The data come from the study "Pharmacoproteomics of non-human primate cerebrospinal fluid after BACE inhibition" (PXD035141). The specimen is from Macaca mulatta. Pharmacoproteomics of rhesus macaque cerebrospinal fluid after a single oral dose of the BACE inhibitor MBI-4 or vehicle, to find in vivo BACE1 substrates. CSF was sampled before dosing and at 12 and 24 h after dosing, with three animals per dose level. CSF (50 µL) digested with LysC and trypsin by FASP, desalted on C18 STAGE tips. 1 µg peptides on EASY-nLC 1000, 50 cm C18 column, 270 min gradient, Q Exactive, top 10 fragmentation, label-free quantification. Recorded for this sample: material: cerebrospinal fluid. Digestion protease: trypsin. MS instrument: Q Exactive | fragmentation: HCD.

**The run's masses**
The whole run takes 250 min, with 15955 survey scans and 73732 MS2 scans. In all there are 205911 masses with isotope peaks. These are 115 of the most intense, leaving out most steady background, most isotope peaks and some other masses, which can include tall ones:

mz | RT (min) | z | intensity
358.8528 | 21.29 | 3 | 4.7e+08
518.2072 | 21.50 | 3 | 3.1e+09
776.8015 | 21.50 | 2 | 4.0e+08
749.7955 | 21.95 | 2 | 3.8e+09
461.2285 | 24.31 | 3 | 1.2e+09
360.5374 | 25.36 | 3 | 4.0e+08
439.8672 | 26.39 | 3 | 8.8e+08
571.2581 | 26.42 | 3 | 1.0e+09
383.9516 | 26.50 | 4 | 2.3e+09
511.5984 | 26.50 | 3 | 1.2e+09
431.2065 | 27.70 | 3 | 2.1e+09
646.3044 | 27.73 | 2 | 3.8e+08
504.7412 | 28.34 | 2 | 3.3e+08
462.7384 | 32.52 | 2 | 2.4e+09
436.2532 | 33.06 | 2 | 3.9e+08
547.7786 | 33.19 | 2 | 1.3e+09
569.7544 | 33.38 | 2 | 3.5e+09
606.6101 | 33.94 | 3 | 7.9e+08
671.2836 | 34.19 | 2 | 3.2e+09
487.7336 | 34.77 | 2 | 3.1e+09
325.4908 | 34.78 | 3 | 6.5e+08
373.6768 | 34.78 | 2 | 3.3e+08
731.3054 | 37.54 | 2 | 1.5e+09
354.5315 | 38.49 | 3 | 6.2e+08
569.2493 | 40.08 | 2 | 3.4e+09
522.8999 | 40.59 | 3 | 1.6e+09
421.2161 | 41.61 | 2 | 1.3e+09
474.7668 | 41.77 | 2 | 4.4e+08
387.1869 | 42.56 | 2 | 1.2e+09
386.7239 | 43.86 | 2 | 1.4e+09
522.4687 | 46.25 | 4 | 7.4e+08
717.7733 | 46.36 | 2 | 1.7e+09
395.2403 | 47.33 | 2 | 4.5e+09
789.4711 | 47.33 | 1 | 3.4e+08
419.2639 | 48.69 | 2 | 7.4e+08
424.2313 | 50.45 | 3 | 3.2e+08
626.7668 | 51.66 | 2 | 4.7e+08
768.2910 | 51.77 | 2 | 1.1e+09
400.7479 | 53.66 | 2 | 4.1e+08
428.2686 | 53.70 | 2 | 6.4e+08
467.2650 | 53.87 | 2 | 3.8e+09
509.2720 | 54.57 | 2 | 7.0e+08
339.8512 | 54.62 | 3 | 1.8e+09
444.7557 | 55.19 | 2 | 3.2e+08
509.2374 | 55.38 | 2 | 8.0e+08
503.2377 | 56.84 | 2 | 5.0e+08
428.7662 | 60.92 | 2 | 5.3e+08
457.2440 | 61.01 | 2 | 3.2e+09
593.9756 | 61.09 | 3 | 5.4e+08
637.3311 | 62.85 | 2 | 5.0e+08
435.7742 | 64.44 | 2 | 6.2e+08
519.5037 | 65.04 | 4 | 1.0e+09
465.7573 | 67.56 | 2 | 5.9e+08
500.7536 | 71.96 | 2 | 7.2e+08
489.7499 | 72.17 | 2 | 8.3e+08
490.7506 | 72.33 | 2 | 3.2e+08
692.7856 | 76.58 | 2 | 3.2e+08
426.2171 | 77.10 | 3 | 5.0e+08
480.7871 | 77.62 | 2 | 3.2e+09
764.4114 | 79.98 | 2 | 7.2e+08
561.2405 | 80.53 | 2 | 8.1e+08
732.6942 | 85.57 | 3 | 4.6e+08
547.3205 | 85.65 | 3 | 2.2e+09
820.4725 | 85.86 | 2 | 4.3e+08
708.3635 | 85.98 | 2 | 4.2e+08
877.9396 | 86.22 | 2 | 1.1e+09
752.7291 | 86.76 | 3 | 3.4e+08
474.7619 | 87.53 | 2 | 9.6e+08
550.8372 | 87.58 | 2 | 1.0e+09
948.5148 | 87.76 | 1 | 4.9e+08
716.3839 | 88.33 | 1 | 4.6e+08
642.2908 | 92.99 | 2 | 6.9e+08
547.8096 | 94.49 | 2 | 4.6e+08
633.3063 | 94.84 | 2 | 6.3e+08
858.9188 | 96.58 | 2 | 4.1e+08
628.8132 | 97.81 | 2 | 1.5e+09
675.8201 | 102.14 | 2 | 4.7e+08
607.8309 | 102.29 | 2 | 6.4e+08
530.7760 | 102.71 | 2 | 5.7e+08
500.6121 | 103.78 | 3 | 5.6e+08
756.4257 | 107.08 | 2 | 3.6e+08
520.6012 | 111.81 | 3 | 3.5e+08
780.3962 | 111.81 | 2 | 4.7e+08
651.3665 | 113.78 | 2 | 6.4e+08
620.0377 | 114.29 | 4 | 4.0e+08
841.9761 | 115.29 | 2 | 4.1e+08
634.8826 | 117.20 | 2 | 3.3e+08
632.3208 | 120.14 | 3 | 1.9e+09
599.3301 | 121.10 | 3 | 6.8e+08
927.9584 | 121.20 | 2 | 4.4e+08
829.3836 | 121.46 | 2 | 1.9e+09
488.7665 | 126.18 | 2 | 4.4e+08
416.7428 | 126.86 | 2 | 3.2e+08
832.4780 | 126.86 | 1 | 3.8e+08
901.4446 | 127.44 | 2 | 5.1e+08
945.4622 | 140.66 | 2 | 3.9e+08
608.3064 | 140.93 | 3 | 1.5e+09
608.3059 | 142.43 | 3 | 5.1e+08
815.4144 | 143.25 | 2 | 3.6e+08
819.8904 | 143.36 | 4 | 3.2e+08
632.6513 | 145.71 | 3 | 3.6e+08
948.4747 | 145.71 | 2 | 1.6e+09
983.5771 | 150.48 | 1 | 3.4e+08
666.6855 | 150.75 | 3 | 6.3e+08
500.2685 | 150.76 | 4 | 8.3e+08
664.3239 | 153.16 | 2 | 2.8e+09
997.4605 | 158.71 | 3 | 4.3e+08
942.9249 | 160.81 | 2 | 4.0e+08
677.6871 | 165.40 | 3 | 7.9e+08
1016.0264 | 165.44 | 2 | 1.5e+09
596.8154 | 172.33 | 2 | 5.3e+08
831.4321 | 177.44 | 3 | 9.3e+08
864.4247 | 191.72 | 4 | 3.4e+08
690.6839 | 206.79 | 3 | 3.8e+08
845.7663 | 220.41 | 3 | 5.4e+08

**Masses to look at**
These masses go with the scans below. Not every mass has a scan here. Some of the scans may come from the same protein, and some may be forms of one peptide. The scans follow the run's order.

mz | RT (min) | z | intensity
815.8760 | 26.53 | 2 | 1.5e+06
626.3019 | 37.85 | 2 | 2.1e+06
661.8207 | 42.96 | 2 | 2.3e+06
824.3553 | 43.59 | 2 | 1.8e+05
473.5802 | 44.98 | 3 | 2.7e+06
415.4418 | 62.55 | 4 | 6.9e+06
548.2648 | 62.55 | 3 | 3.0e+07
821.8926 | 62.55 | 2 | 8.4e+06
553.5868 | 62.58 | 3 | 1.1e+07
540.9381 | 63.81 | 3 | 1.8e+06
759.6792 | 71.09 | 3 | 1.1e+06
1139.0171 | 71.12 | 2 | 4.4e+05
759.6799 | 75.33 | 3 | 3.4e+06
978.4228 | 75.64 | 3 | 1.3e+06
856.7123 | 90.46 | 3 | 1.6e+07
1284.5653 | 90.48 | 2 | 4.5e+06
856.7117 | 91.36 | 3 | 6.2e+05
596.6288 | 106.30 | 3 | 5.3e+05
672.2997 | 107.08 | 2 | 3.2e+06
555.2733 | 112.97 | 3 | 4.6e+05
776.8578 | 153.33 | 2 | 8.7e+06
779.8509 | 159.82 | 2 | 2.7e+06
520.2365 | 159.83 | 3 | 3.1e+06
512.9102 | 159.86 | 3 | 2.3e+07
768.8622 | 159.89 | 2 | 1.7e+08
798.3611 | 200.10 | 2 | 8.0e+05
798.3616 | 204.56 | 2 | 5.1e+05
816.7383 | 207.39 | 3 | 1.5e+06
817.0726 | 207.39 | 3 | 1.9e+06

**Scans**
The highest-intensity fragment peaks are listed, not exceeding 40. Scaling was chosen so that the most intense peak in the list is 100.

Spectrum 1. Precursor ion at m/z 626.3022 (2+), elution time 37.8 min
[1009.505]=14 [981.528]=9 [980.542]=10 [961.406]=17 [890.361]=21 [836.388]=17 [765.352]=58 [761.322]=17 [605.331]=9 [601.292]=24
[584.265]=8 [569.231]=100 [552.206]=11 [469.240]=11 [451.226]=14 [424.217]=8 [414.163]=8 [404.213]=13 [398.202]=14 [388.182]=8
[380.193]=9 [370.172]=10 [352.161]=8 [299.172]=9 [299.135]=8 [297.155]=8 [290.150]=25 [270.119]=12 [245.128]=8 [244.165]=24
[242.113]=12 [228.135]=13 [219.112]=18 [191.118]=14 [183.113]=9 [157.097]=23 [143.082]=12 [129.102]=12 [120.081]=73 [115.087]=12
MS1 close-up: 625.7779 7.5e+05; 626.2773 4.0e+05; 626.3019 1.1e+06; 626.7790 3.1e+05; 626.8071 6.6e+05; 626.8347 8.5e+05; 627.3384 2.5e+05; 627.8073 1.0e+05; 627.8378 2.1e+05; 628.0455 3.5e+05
Assignments:
ion	m/z
y5	569.231
y7	765.352
b2	157.097
y8	836.388
b5-H2O	398.202
b3	228.135
y2	270.119
a2	129.102
y5-NH3	552.206
b6-H2O	469.240
b4-H2O	297.155
int(PSDN)	414.163
Top candidate: VGASTAPVPSDNH (99%)
Source protein: Apolipoprotein E (APOE, Q28502)

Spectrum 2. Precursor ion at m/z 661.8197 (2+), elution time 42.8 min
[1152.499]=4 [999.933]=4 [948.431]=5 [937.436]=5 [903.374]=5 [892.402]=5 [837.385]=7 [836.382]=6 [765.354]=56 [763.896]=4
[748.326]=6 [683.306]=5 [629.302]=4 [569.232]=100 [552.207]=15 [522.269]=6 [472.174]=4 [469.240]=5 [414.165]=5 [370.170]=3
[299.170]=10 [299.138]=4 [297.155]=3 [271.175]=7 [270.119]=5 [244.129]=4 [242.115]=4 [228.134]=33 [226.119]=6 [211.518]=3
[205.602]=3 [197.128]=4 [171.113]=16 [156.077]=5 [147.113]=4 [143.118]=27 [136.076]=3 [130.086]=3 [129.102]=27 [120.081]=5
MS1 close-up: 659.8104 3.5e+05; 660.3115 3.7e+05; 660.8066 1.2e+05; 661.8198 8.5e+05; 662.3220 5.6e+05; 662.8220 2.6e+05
Against scan 1, the neutral mass is about 71.04 Da heavier. Recurring here: scan 1's y2, y5, y7 and y8. Shifted by that mass: that scan's b2 to 228.134 (b3 here), b3 to 299.170 (b4 here).
Assignments:
ion	m/z
y5	569.232
y7	765.354
b3	228.134
a2	143.118
b2	171.113
y5-NH3	552.207
b4	299.170
a4	271.175
y8 iso1	837.385
y8	836.382
y7-NH3	748.326
y9	937.436
b6-H2O	469.240
y2	270.119
y1	156.077
int(PV)	197.128
y4	472.174
Top candidate: AVGASTAPVPSDNH (99%)
Source protein: Apolipoprotein E (APOE, Q28502)

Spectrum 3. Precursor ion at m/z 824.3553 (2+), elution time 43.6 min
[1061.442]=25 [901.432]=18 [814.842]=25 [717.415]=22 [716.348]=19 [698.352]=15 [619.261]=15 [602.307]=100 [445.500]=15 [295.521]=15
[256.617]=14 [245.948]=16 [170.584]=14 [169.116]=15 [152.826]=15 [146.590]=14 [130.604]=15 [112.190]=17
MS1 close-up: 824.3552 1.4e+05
Assignments:
ion	m/z
y5	602.307
parent-H2O 2+	814.842
y9	1061.442
y6	716.348
y8	901.432
Top candidate: QDVNEC(cam)GQNPGLC(cam)R via the M+1 peak (90%)
Source protein: Neurogenic locus notch homolog protein 1 (NOTCH1, H9Z9C8)

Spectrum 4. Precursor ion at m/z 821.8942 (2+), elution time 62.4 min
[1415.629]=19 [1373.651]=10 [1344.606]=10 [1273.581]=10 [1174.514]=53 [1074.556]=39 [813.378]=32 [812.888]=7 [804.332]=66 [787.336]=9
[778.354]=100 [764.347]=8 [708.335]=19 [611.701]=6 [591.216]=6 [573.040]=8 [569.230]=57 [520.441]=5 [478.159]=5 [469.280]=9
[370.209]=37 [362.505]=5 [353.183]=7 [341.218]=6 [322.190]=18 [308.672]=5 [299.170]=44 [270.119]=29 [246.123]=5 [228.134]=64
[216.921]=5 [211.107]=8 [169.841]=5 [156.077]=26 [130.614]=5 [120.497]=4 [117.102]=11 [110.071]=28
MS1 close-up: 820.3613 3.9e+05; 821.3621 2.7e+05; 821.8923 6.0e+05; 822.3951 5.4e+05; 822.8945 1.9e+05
Assignments:
ion	m/z
b2	228.134
y12	1174.514
b3	299.170
b4	370.209
parent-NH3 2+	813.378
y2	270.119
immonium H	110.071
y1	156.077
y15 2+	708.335
y15	1415.629
b15	1373.651
y13	1273.581
y14	1344.606
y7	787.336
b5	469.280
b2-NH3	211.107
b4-NH3	353.183
parent-H2O 2+	812.888
y5	591.216
Top candidate: VQAAVGASTAPVPSDNH and a sodium ion in place of a proton (+21.982 Da), position not fixed by the fragments (90%)
Source protein: Apolipoprotein E (APOE, Q28502)

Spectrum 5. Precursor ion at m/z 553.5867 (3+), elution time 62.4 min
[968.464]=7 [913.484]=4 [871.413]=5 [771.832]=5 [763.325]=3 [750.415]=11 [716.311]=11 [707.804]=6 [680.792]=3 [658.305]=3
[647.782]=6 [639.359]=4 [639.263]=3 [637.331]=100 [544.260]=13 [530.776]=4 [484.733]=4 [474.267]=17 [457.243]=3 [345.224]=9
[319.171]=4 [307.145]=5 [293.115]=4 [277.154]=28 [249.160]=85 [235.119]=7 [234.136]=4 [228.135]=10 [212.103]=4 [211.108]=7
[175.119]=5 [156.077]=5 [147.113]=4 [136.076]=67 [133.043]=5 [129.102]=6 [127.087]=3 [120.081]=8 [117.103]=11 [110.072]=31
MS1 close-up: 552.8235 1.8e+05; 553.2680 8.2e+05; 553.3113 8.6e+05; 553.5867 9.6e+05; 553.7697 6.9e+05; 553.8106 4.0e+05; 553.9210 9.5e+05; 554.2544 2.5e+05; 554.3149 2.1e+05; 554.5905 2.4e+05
Assignments: no assignments
Top candidate: not identified

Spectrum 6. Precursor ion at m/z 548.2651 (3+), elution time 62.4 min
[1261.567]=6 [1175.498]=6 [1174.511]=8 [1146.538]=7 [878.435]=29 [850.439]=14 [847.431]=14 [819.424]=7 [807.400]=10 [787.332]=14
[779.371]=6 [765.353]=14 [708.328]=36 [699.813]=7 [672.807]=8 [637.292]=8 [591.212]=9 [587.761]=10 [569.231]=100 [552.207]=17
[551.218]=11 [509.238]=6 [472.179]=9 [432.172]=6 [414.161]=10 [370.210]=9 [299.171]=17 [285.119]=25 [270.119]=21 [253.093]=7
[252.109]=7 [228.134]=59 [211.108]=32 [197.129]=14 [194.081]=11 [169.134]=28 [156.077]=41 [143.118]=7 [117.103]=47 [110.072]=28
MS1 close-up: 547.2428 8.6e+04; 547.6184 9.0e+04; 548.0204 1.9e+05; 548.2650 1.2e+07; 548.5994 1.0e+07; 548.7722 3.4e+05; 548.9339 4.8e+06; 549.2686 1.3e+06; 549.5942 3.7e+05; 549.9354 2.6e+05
Same neutral mass and time as scan 4, whose b2, b3, b4, y2, y5, y7, y12 and y15 2+ are here too. So this is probably the same peptide, though this scan can't settle it alone.
Assignments: no assignments
Top candidate: unidentified

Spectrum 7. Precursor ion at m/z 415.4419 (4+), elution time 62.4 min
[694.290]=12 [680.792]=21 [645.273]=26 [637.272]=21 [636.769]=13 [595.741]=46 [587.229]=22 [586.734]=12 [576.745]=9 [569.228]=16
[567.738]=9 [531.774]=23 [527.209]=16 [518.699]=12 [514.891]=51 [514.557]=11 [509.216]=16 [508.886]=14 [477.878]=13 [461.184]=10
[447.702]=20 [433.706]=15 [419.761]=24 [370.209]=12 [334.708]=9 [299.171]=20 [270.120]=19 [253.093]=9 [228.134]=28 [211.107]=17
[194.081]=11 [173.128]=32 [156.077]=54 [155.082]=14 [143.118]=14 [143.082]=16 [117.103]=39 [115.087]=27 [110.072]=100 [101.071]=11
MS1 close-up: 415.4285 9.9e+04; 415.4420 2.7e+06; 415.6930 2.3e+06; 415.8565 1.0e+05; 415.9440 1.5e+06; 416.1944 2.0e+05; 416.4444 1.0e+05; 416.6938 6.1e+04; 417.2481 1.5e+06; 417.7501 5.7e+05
Assignments:
ion	m/z
immonium H	110.072
y1	156.077
y12 2+	595.741
b2	228.134
int(AA-CO)	115.087
y13 2+	645.273
y12-NH3 2+	587.229
y14 2+	680.792
b3	299.171
y2	270.120
b2-NH3	211.107
int(AA)	143.082
y13-NH3 2+	636.769
b4	370.209
y12-H2O 2+	586.734
immonium Q	101.071
y2-NH3	253.093
Top candidate: VQAAVGASTAPVPSDNH, carrying a calcium ion in place of two protons (+37.947 Da) at an undetermined site (40%)
Source protein: Apolipoprotein E (APOE, Q28502), if the peptide is right

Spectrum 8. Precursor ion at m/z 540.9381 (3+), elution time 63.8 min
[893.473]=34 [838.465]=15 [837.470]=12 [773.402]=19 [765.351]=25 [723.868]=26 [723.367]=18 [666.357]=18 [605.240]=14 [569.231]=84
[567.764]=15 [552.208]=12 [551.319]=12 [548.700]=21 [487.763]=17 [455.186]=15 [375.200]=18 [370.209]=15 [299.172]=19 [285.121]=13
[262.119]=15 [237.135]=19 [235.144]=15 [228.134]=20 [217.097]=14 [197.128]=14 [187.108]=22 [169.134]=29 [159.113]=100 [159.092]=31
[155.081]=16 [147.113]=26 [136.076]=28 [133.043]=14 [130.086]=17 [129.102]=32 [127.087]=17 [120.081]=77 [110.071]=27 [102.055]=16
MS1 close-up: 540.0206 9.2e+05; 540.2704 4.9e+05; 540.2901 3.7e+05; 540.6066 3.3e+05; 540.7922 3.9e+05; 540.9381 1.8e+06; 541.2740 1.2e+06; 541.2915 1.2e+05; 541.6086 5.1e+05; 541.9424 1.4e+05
Against scan 4, this peptide measures about 21.98 Da lighter. Recurring here: that scan's b2, b3 and b4. Shifted by that mass: that scan's y5 to 569.231, y7 to 765.351.
Assignments:
ion	m/z
y5	569.231
immonium H	110.071
y7	765.351
b2	228.134
b3	299.172
b8-H2O	666.357
b4	370.209
y12-H2O 2+	567.764
y5 2+	285.121
y5-NH3	552.208
Top candidate: VQAAVGASTAPVPSDNH (90%)
Source protein: Apolipoprotein E (APOE, Q28502)

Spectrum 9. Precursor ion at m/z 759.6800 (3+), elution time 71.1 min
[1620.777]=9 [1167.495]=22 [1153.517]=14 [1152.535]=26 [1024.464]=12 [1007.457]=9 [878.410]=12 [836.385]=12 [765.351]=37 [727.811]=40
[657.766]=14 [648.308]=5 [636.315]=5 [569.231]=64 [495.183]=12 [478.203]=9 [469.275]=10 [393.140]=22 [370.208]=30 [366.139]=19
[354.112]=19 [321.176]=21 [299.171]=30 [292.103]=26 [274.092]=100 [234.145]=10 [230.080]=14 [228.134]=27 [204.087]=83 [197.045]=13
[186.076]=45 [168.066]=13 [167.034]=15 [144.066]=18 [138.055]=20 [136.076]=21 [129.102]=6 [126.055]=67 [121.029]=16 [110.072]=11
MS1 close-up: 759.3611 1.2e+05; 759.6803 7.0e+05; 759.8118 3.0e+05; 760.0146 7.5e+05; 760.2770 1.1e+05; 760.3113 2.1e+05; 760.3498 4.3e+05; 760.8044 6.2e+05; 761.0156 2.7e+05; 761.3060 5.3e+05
Assignments:
ion	m/z
ox NeuAc-H2O	274.092
ox HexNAc	204.087
y5	569.231
ox HexNAc-H2O	186.076
y7	765.351
b3	299.171
b4	370.208
b2	228.134
y12	1152.535
ox NeuAc	292.103
ox HexNAc fragment	138.055
ox HexHexNAc	366.139
ox HexNAc fragment	144.066
ox HexNAc-2H2O	168.066
y10	1024.464
y8	836.385
immonium H	110.072
b5	469.275
Y0	1620.777
Top candidate: VQAAVGASTAPVPSDNH with O-linked sugar of composition HexNAc1Hex1NeuAc1 (+656.228 Da); the site is not settled (90%)
Source protein: Apolipoprotein E (APOE, Q28502)

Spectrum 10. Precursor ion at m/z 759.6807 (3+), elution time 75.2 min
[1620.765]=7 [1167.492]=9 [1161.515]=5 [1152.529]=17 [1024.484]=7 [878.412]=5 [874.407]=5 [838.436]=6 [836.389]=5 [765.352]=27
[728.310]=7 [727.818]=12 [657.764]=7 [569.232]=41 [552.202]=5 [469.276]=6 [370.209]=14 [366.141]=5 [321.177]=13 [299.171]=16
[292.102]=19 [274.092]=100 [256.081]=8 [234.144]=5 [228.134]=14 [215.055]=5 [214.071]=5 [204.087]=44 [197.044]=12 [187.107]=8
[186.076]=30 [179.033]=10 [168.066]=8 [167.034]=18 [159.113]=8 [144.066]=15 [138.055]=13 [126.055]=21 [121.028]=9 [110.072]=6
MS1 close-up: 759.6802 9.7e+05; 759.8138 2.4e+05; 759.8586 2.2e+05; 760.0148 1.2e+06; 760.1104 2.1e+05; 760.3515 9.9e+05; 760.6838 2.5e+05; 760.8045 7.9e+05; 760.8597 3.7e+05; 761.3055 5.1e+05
Assignments: no assignments
Top candidate: no confident match

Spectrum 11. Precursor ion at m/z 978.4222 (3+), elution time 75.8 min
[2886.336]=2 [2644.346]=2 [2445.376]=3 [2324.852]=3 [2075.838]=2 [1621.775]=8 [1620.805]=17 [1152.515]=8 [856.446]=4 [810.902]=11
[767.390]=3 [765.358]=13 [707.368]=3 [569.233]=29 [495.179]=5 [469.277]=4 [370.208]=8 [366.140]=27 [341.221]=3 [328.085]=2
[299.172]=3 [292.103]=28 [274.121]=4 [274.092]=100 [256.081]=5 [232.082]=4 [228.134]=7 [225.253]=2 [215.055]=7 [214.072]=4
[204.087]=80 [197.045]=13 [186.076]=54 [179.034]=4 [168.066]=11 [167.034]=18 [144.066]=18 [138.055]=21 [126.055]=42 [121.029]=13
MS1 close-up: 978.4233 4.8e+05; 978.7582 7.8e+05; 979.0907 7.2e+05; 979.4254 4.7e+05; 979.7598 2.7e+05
Assignments: no assignments
Top candidate: unknown

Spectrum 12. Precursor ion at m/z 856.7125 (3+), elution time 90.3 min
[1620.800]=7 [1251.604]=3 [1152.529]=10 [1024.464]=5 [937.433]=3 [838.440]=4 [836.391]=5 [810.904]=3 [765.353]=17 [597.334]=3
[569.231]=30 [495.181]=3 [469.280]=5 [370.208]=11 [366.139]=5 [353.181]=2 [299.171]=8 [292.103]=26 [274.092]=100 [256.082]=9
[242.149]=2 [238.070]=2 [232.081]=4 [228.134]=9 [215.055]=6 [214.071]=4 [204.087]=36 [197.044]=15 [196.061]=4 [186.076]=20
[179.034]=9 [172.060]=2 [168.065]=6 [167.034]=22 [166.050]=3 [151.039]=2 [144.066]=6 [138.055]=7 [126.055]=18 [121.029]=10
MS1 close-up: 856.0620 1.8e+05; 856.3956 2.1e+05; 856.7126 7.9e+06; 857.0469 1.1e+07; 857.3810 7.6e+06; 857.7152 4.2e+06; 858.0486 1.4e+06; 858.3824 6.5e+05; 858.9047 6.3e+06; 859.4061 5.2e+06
Assignments:
ion	m/z
ox NeuAc-H2O	274.092
ox HexNAc	204.087
y5	569.231
ox NeuAc	292.103
ox HexNAc-H2O	186.076
y7	765.353
b4	370.208
y12	1152.529
b2	228.134
b3	299.171
Y0	1620.800
ox HexNAc fragment	138.055
ox HexNAc fragment	144.066
ox HexNAc-2H2O	168.065
ox HexHexNAc	366.139
b5	469.280
y8	836.391
y10	1024.464
b10-H2O	838.440
b7	597.334
Y0 2+	810.904
y13	1251.604
y9	937.433
int(AAV)	242.149
b4-NH3	353.181
Top candidate: VQAAVGASTAPVPSDNH with O-linked sugar of composition HexNAc1Hex1NeuAc2 (+947.323 Da) (unlocalised) (90%)
Source protein: Apolipoprotein E (APOE, Q28502)

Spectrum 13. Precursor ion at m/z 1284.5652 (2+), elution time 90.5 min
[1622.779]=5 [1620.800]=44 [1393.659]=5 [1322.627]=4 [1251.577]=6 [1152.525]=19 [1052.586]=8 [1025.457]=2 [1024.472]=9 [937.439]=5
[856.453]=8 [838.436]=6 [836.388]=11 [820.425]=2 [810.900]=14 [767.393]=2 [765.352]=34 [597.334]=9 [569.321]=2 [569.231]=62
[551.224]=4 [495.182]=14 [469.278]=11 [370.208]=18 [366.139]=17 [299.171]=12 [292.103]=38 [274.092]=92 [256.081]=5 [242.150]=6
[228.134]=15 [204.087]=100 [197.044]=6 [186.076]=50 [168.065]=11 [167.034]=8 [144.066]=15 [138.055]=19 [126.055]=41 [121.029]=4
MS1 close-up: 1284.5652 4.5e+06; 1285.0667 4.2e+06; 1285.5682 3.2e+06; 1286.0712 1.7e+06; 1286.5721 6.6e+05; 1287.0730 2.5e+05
Assignments:
ion	m/z
ox HexNAc	204.087
ox NeuAc-H2O	274.092
y5	569.231
ox HexNAc-H2O	186.076
Y0	1620.800
ox NeuAc	292.103
y7	765.352
ox HexNAc fragment	138.055
y12	1152.525
b4	370.208
ox HexHexNAc	366.139
b2	228.134
ox HexNAc fragment	144.066
Y0 2+	810.900
b3	299.171
ox HexNAc-2H2O	168.065
b5	469.278
y8	836.388
b7	597.334
y10	1024.472
b12	1052.586
b10	856.453
int(AAV)	242.150
b10-H2O	838.436
y9	937.439
y15	1393.659
y5-H2O	551.224
y14	1322.627
Top candidate: VQAAVGASTAPVPSDNH with O-linked sugar of composition HexNAc1Hex1NeuAc2 (+947.323 Da) (unlocalised) (90%)
Source protein: Apolipoprotein E (APOE, Q28502)

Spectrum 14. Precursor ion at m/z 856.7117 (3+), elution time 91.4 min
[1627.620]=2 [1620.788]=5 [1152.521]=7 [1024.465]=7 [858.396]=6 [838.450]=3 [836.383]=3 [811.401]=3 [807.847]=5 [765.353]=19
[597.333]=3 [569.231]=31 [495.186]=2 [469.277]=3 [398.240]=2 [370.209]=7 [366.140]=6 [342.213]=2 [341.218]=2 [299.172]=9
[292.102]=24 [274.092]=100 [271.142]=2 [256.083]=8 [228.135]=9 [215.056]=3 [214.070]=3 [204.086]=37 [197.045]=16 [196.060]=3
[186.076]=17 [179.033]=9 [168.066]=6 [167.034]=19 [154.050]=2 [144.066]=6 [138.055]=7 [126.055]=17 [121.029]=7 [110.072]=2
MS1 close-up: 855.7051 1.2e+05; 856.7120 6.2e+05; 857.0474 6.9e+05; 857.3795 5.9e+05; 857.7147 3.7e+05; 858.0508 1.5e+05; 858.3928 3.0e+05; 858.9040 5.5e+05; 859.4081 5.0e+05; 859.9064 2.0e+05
Assignments:
ion	m/z
ox NeuAc-H2O	274.092
ox HexNAc	204.086
y5	569.231
ox NeuAc	292.102
y7	765.353
ox HexNAc-H2O	186.076
b3	299.172
b2	228.135
y10	1024.465
ox HexNAc fragment	138.055
b4	370.209
y12	1152.521
ox HexNAc-2H2O	168.066
ox HexHexNAc	366.140
ox HexNAc fragment	144.066
Y0	1620.788
b10-H2O	838.450
y8	836.383
b5	469.277
b7	597.333
a4	342.213
int(QAA)	271.142
immonium H	110.072
Top candidate: VQAAVGASTAPVPSDNH and O-linked sugar of composition HexNAc1Hex1NeuAc2 (+947.323 Da), position not fixed by the fragments (90%)
Source protein: Apolipoprotein E (APOE, Q28502)

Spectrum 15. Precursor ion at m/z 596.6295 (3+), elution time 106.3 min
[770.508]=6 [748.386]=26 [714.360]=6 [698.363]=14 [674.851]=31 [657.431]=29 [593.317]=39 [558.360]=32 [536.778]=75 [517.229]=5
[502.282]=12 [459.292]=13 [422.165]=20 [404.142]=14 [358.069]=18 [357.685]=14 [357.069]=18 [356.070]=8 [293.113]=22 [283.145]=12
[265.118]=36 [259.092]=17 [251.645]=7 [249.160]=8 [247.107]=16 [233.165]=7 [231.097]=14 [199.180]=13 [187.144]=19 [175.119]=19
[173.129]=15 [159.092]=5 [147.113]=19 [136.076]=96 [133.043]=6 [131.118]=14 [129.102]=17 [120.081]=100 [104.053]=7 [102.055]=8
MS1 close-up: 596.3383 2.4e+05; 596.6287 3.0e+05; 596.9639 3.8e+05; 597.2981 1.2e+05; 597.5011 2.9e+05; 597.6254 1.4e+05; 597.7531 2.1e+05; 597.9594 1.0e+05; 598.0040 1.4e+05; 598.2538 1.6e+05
Assignments:
ion	m/z
immonium F	120.081
immonium Y	136.076
y10 2+	536.778
y11 2+	593.317
a2	265.118
y12 2+	674.851
y13 2+	748.386
b2	293.113
y1	175.119
y6 2+	357.685
y4	502.282
a1	102.055
y4 2+	251.645
y6	714.360
Top candidate: EYFYISSAIPDNGRR (99%)
Source protein: EPH-related receptor tyrosine kinase ligand 7 (EFNA5, F7GZC7)

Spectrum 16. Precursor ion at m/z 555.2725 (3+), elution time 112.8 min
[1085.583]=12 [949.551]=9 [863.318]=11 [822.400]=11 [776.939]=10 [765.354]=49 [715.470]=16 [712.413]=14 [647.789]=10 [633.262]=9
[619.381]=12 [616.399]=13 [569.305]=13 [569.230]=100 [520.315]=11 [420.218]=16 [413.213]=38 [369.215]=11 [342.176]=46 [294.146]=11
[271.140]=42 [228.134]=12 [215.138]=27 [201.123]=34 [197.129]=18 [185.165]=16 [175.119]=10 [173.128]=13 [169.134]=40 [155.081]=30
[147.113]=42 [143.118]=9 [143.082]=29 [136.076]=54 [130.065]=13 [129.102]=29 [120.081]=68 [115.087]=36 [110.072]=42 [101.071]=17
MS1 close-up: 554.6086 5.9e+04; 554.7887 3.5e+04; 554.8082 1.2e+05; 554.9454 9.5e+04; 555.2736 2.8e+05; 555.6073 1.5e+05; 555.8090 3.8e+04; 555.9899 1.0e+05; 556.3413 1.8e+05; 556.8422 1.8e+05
Assignments:
ion	m/z
y5	569.230
y7	765.354
b3	342.176
immonium H	110.072
b2	271.140
b4	413.213
a1	115.087
b1	143.082
immonium Q	101.071
b6	569.305
int(AVG)	228.134
int(TAPV)	369.215
Top candidate: (carb)-VQAAVGASTAPVPSDNH (40%)
Source protein: Apolipoprotein E (APOE, Q28502), if the peptide is right

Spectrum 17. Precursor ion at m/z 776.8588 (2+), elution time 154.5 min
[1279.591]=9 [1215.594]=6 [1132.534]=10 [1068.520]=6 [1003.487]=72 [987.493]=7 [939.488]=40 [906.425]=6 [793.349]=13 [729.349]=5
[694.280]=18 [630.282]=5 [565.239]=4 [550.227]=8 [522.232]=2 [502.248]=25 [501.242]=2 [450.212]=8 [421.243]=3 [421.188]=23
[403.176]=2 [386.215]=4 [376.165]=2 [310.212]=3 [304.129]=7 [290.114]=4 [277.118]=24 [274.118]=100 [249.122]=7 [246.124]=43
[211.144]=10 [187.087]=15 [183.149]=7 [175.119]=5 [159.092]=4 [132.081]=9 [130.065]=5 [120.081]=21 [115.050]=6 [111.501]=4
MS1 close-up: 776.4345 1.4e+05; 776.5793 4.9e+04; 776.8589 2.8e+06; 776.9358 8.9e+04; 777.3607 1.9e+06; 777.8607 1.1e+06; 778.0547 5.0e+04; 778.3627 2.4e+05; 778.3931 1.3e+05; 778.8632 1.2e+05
Assignments:
ion	m/z
b2	274.118
y8	1003.487
a2	246.124
y8-CH4SO	939.488
y8 2+	502.248
int(FE)	277.118
b3	421.188
immonium F	120.081
y5	694.280
y6	793.349
y9	1132.534
int(PL)	211.144
y10	1279.591
b4	550.227
y3	450.212
int(PL-CO)	183.149
int(FE-CO)	249.122
y10-CH4SO	1215.594
y7	906.425
y5-CH4SO	630.282
y6-CH4SO	729.349
y1	175.119
y4	565.239
immonium W	159.092
y3-CH4SO	386.215
int(PLV)	310.212
y4-CH4SO	501.242
b3-H2O	403.176
a4	522.232
Top candidate: SWFEPLVEDM(ox)QR (99%)
Source protein: Apolipoprotein E (APOE, Q28502)

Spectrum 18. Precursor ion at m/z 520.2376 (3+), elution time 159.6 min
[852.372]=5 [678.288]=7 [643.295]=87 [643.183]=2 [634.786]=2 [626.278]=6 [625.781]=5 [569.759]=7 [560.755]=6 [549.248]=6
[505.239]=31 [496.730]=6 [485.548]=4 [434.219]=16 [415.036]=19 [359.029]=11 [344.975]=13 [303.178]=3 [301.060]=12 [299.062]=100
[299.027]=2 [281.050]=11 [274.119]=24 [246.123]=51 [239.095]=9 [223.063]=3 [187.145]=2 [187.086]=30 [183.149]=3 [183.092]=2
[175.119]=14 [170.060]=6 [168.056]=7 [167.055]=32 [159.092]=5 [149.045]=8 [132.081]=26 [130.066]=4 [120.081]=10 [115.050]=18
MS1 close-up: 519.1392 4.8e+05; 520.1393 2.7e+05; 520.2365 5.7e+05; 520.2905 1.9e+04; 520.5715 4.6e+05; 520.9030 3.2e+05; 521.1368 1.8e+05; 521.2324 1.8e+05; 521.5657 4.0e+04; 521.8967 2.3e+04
Assignments:
ion	m/z
y10 2+	643.295
a2	246.123
b2	274.119
y3	434.219
y1	175.119
immonium F	120.081
y5	678.288
y9 2+	569.759
y4	549.248
y9-H2O 2+	560.755
immonium W	159.092
y2	303.178
y10-NH3 2+	634.786
Top candidate: SWFEPLVEDMQR and a sodium ion in place of a proton (+21.982 Da), position not fixed by the fragments (90%)
Source protein: Apolipoprotein E (APOE, Q28502)

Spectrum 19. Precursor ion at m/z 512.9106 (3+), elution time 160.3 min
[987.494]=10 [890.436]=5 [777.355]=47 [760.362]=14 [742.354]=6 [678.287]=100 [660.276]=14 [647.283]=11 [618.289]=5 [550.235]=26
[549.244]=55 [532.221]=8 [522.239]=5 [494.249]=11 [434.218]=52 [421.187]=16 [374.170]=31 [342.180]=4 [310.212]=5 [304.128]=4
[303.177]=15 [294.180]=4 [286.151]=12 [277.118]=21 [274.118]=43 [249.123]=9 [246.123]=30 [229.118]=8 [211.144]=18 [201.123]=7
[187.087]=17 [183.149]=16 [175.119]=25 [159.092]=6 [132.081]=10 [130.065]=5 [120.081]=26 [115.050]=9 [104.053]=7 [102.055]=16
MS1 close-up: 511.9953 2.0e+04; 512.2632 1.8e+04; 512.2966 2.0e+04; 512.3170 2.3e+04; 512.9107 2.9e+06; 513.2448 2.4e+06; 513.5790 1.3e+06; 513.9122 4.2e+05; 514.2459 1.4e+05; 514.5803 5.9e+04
Relative to scan 17, the neutral mass is about 15.99 Da lighter. The peaks in common include scan 17's b2, b3, b4 and y1. Moved by the same mass: that scan's y3 to 434.218, y4 to 549.244, y5 to 678.287, y6 to 777.355, y7 to 890.436.
Assignments:
ion	m/z
y5	678.287
y4	549.244
y3	434.218
y6	777.355
b2	274.118
int(FEP)	374.170
a2	246.123
immonium F	120.081
b4	550.235
y1	175.119
int(FE)	277.118
int(PL)	211.144
b3	421.187
immonium E	102.055
int(PL-CO)	183.149
y2	303.177
y5-H2O	660.276
b6	760.362
y2-NH3	286.151
b5	647.283
y8 2+	494.249
y8	987.494
int(FE-CO)	249.123
b4-H2O	532.221
int(VE)	229.118
int(VE-CO)	201.123
immonium M	104.053
b6-H2O	742.354
immonium W	159.092
int(PLV)	310.212
y7	890.436
Top candidate: SWFEPLVEDMQR (99%)
Source protein: Apolipoprotein E (APOE, Q28502)

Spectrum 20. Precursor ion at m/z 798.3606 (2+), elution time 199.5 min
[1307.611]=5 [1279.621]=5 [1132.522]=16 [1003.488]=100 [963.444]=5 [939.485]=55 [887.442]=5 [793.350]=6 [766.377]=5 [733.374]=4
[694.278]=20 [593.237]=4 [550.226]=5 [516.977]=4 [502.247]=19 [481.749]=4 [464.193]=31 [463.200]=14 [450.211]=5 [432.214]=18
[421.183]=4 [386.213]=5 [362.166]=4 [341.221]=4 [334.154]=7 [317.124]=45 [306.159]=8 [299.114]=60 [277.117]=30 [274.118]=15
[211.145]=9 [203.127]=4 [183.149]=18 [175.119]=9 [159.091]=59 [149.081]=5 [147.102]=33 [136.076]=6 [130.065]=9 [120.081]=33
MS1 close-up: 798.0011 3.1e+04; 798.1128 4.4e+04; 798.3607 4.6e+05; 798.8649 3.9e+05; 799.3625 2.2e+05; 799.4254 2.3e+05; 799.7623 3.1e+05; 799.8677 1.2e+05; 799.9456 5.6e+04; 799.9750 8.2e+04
Relative to scan 17, the neutral mass is about 43.00 Da heavier. Shared peaks include that scan's y1, y3, y5, y6, y8, y8 2+ and y9. Shifted by that mass: that scan's b2 to 317.124, b3 to 464.193, b4 to 593.237.
Assignments:
ion	m/z
y8	1003.488
b2-H2O	299.114
immonium W	159.091
y8-CH4SO	939.485
b2	317.124
immonium F	120.081
b3	464.193
int(FE)	277.117
y5	694.278
y8 2+	502.247
int(PL-CO)	183.149
y9	1132.522
int(WFE)	463.200
int(PL)	211.145
y1	175.119
int(WF-CO)	306.159
int(WF)	334.154
y6	793.350
y3	450.211
y3-CH4SO	386.213
b4	593.237
Top candidate: (carb)-SWFEPLVEDM(ox)QR (90%)
Source protein: Apolipoprotein E (APOE, Q28502)

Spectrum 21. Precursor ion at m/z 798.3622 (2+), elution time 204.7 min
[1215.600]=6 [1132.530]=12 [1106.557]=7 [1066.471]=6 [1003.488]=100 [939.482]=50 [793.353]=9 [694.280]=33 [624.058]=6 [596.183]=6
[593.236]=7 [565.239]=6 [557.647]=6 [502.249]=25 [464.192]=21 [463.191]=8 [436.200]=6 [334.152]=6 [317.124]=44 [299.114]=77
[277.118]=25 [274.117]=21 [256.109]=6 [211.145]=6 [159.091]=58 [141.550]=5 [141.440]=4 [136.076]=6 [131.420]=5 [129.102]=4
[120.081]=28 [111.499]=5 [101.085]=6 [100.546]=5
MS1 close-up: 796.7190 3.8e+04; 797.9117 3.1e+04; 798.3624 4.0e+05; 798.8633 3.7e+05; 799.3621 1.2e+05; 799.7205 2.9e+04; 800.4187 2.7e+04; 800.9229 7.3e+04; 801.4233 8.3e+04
The same precursor as scan 20, but 5 min later. Recurring here: scan 20's b2, b3, b4, y5, y6, y8, y8 2+ and y9.
Assignments:
ion	m/z
y8	1003.488
b2-H2O	299.114
immonium W	159.091
b2	317.124
y5	694.280
immonium F	120.081
y8 2+	502.249
int(FE)	277.118
b3	464.192
y9	1132.530
y6	793.353
b4	593.236
y4	565.239
int(PL)	211.145
int(WF)	334.152
y10-CH4SO	1215.600
a3	436.200
Top candidate: (carb)-SWFEPLVEDM(ox)QR (90%)
Source protein: Apolipoprotein E (APOE, Q28502)

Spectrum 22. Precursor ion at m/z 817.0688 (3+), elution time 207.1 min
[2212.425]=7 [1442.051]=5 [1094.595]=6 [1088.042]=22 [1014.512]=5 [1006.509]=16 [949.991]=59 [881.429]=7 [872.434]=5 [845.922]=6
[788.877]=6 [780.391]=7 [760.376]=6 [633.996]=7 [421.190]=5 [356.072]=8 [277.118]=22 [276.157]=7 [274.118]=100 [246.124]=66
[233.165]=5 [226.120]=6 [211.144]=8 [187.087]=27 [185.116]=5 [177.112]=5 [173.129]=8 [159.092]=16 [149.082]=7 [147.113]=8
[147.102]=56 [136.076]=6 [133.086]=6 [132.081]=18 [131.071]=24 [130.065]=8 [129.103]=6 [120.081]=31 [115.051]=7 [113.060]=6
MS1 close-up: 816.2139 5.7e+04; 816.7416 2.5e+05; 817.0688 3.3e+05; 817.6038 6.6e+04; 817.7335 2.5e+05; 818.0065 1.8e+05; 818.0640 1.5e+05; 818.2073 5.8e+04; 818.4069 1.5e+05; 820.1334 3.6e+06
Assignments:
ion	m/z
b2	274.118
a2	246.124
y16 2+	949.991
immonium F	120.081
int(FE)	277.118
y18 2+	1088.042
immonium W	159.092
y1	147.113
int(PL)	211.144
y2	276.157
y1-H2O	129.103
b6	760.376
y17 2+	1014.512
b3	421.190
Top candidate: SWFEPLVEDMQRQWAGLVEK via the M+1 peak (90%)
Source protein: Apolipoprotein E (APOE, Q28502)

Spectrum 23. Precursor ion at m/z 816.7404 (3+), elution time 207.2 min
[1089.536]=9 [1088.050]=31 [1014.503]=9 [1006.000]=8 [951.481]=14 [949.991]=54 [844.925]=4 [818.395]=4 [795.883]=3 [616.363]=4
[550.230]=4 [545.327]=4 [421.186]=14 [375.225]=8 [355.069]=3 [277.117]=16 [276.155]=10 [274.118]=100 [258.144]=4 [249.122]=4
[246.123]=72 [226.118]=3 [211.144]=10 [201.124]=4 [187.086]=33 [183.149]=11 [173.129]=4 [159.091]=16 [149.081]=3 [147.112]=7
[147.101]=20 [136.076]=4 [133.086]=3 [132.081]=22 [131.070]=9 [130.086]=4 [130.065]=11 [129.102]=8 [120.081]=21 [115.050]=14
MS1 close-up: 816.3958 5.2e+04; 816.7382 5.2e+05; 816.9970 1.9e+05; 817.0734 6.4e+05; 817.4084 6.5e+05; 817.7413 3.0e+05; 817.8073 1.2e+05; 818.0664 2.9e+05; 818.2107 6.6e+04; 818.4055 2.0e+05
Relative to scan 19, the neutral mass is about 911.49 Da heavier. Recurring here: scan 19's b2, b3 and b4. Moved by the same mass, divided by the ion's charge: scan 19's y8 2+ to 949.991 (y16 2+ here).
Assignments:
ion	m/z
b2	274.118
a2	246.123
y16 2+	949.991
y18 2+	1088.050
immonium F	120.081
int(FE)	277.117
immonium W	159.091
b3	421.186
int(PL-CO)	183.149
int(PL)	211.144
y2	276.155
y17 2+	1014.503
y1-H2O	129.102
y17-NH3 2+	1006.000
y3	375.225
y1	147.112
y2-H2O	258.144
b4	550.230
y5	545.327
y14 2+	844.925
y6	616.363
int(FE-CO)	249.122
y1-NH3	130.086
Top candidate: SWFEPLVEDMQRQWAGLVEK (90%)
Source protein: Apolipoprotein E (APOE, Q28502)

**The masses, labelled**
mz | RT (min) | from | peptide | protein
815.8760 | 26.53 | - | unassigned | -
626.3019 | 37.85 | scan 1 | VGASTAPVPSDNH | APOE
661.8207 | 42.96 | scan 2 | AVGASTAPVPSDNH | APOE
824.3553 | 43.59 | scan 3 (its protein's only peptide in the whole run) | QDVNEC(cam)GQNPGLC(cam)R via the M+1 peak | NOTCH1 (rests on one peptide)
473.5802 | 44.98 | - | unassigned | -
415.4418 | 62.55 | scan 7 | VQAAVGASTAPVPSDNH + a calcium ion in place of two protons (+37.947 Da) (site open) (only a guess) | APOE, if the peptide is right
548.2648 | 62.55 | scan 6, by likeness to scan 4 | VQAAVGASTAPVPSDNH + a sodium ion in place of a proton (+21.982 Da) (site open) | APOE
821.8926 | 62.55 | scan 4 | VQAAVGASTAPVPSDNH and a sodium ion in place of a proton (+21.982 Da), position not fixed by the fragments | APOE
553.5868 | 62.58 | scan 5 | unassigned | -
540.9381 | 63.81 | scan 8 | VQAAVGASTAPVPSDNH | APOE
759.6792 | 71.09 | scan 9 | VQAAVGASTAPVPSDNH with O-linked sugar of composition HexNAc1Hex1NeuAc1 (+656.228 Da); the site is not settled | APOE
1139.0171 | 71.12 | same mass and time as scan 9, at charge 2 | VQAAVGASTAPVPSDNH and O-linked sugar of composition HexNAc1Hex1NeuAc1 (+656.228 Da), position not fixed by the fragments | APOE
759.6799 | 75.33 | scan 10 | unassigned | -
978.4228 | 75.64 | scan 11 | unassigned | -
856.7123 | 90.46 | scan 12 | VQAAVGASTAPVPSDNH with O-linked sugar of composition HexNAc1Hex1NeuAc2 (+947.323 Da); the site is not settled | APOE
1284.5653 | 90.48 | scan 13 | VQAAVGASTAPVPSDNH, carrying O-linked sugar of composition HexNAc1Hex1NeuAc2 (+947.323 Da) at an undetermined site | APOE
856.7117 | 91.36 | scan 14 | VQAAVGASTAPVPSDNH with O-linked sugar of composition HexNAc1Hex1NeuAc2 (+947.323 Da) (unlocalised) | APOE
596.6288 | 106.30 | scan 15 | EYFYISSAIPDNGRR | EFNA5
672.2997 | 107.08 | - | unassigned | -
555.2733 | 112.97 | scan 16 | (carb)-VQAAVGASTAPVPSDNH (only a guess) | APOE, if the peptide is right
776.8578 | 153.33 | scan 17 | SWFEPLVEDM(ox)QR | APOE
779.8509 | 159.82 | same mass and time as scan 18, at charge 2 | SWFEPLVEDMQR plus a sodium ion in place of a proton (+21.982 Da), site not determined | APOE
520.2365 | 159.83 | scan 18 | SWFEPLVEDMQR and a sodium ion in place of a proton (+21.982 Da), position not fixed by the fragments | APOE
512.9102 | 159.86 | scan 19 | SWFEPLVEDMQR | APOE
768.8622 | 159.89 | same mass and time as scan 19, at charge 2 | SWFEPLVEDMQR | APOE
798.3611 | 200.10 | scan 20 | (carb)-SWFEPLVEDM(ox)QR | APOE
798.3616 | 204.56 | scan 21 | (carb)-SWFEPLVEDM(ox)QR | APOE
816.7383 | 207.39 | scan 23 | SWFEPLVEDMQRQWAGLVEK | APOE
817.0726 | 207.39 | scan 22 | SWFEPLVEDMQRQWAGLVEK via the M+1 peak | APOE

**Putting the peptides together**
- Scans 1, 2, 4, 8, 9, 12, 13, 14, 17, 18, 19, 20, 21, 22 and 23: 5 peptides of Apolipoprotein E (APOE, Q28502). These scans cover residues 259-295 of its 295 residues. Scans 7 and 16 may belong here too.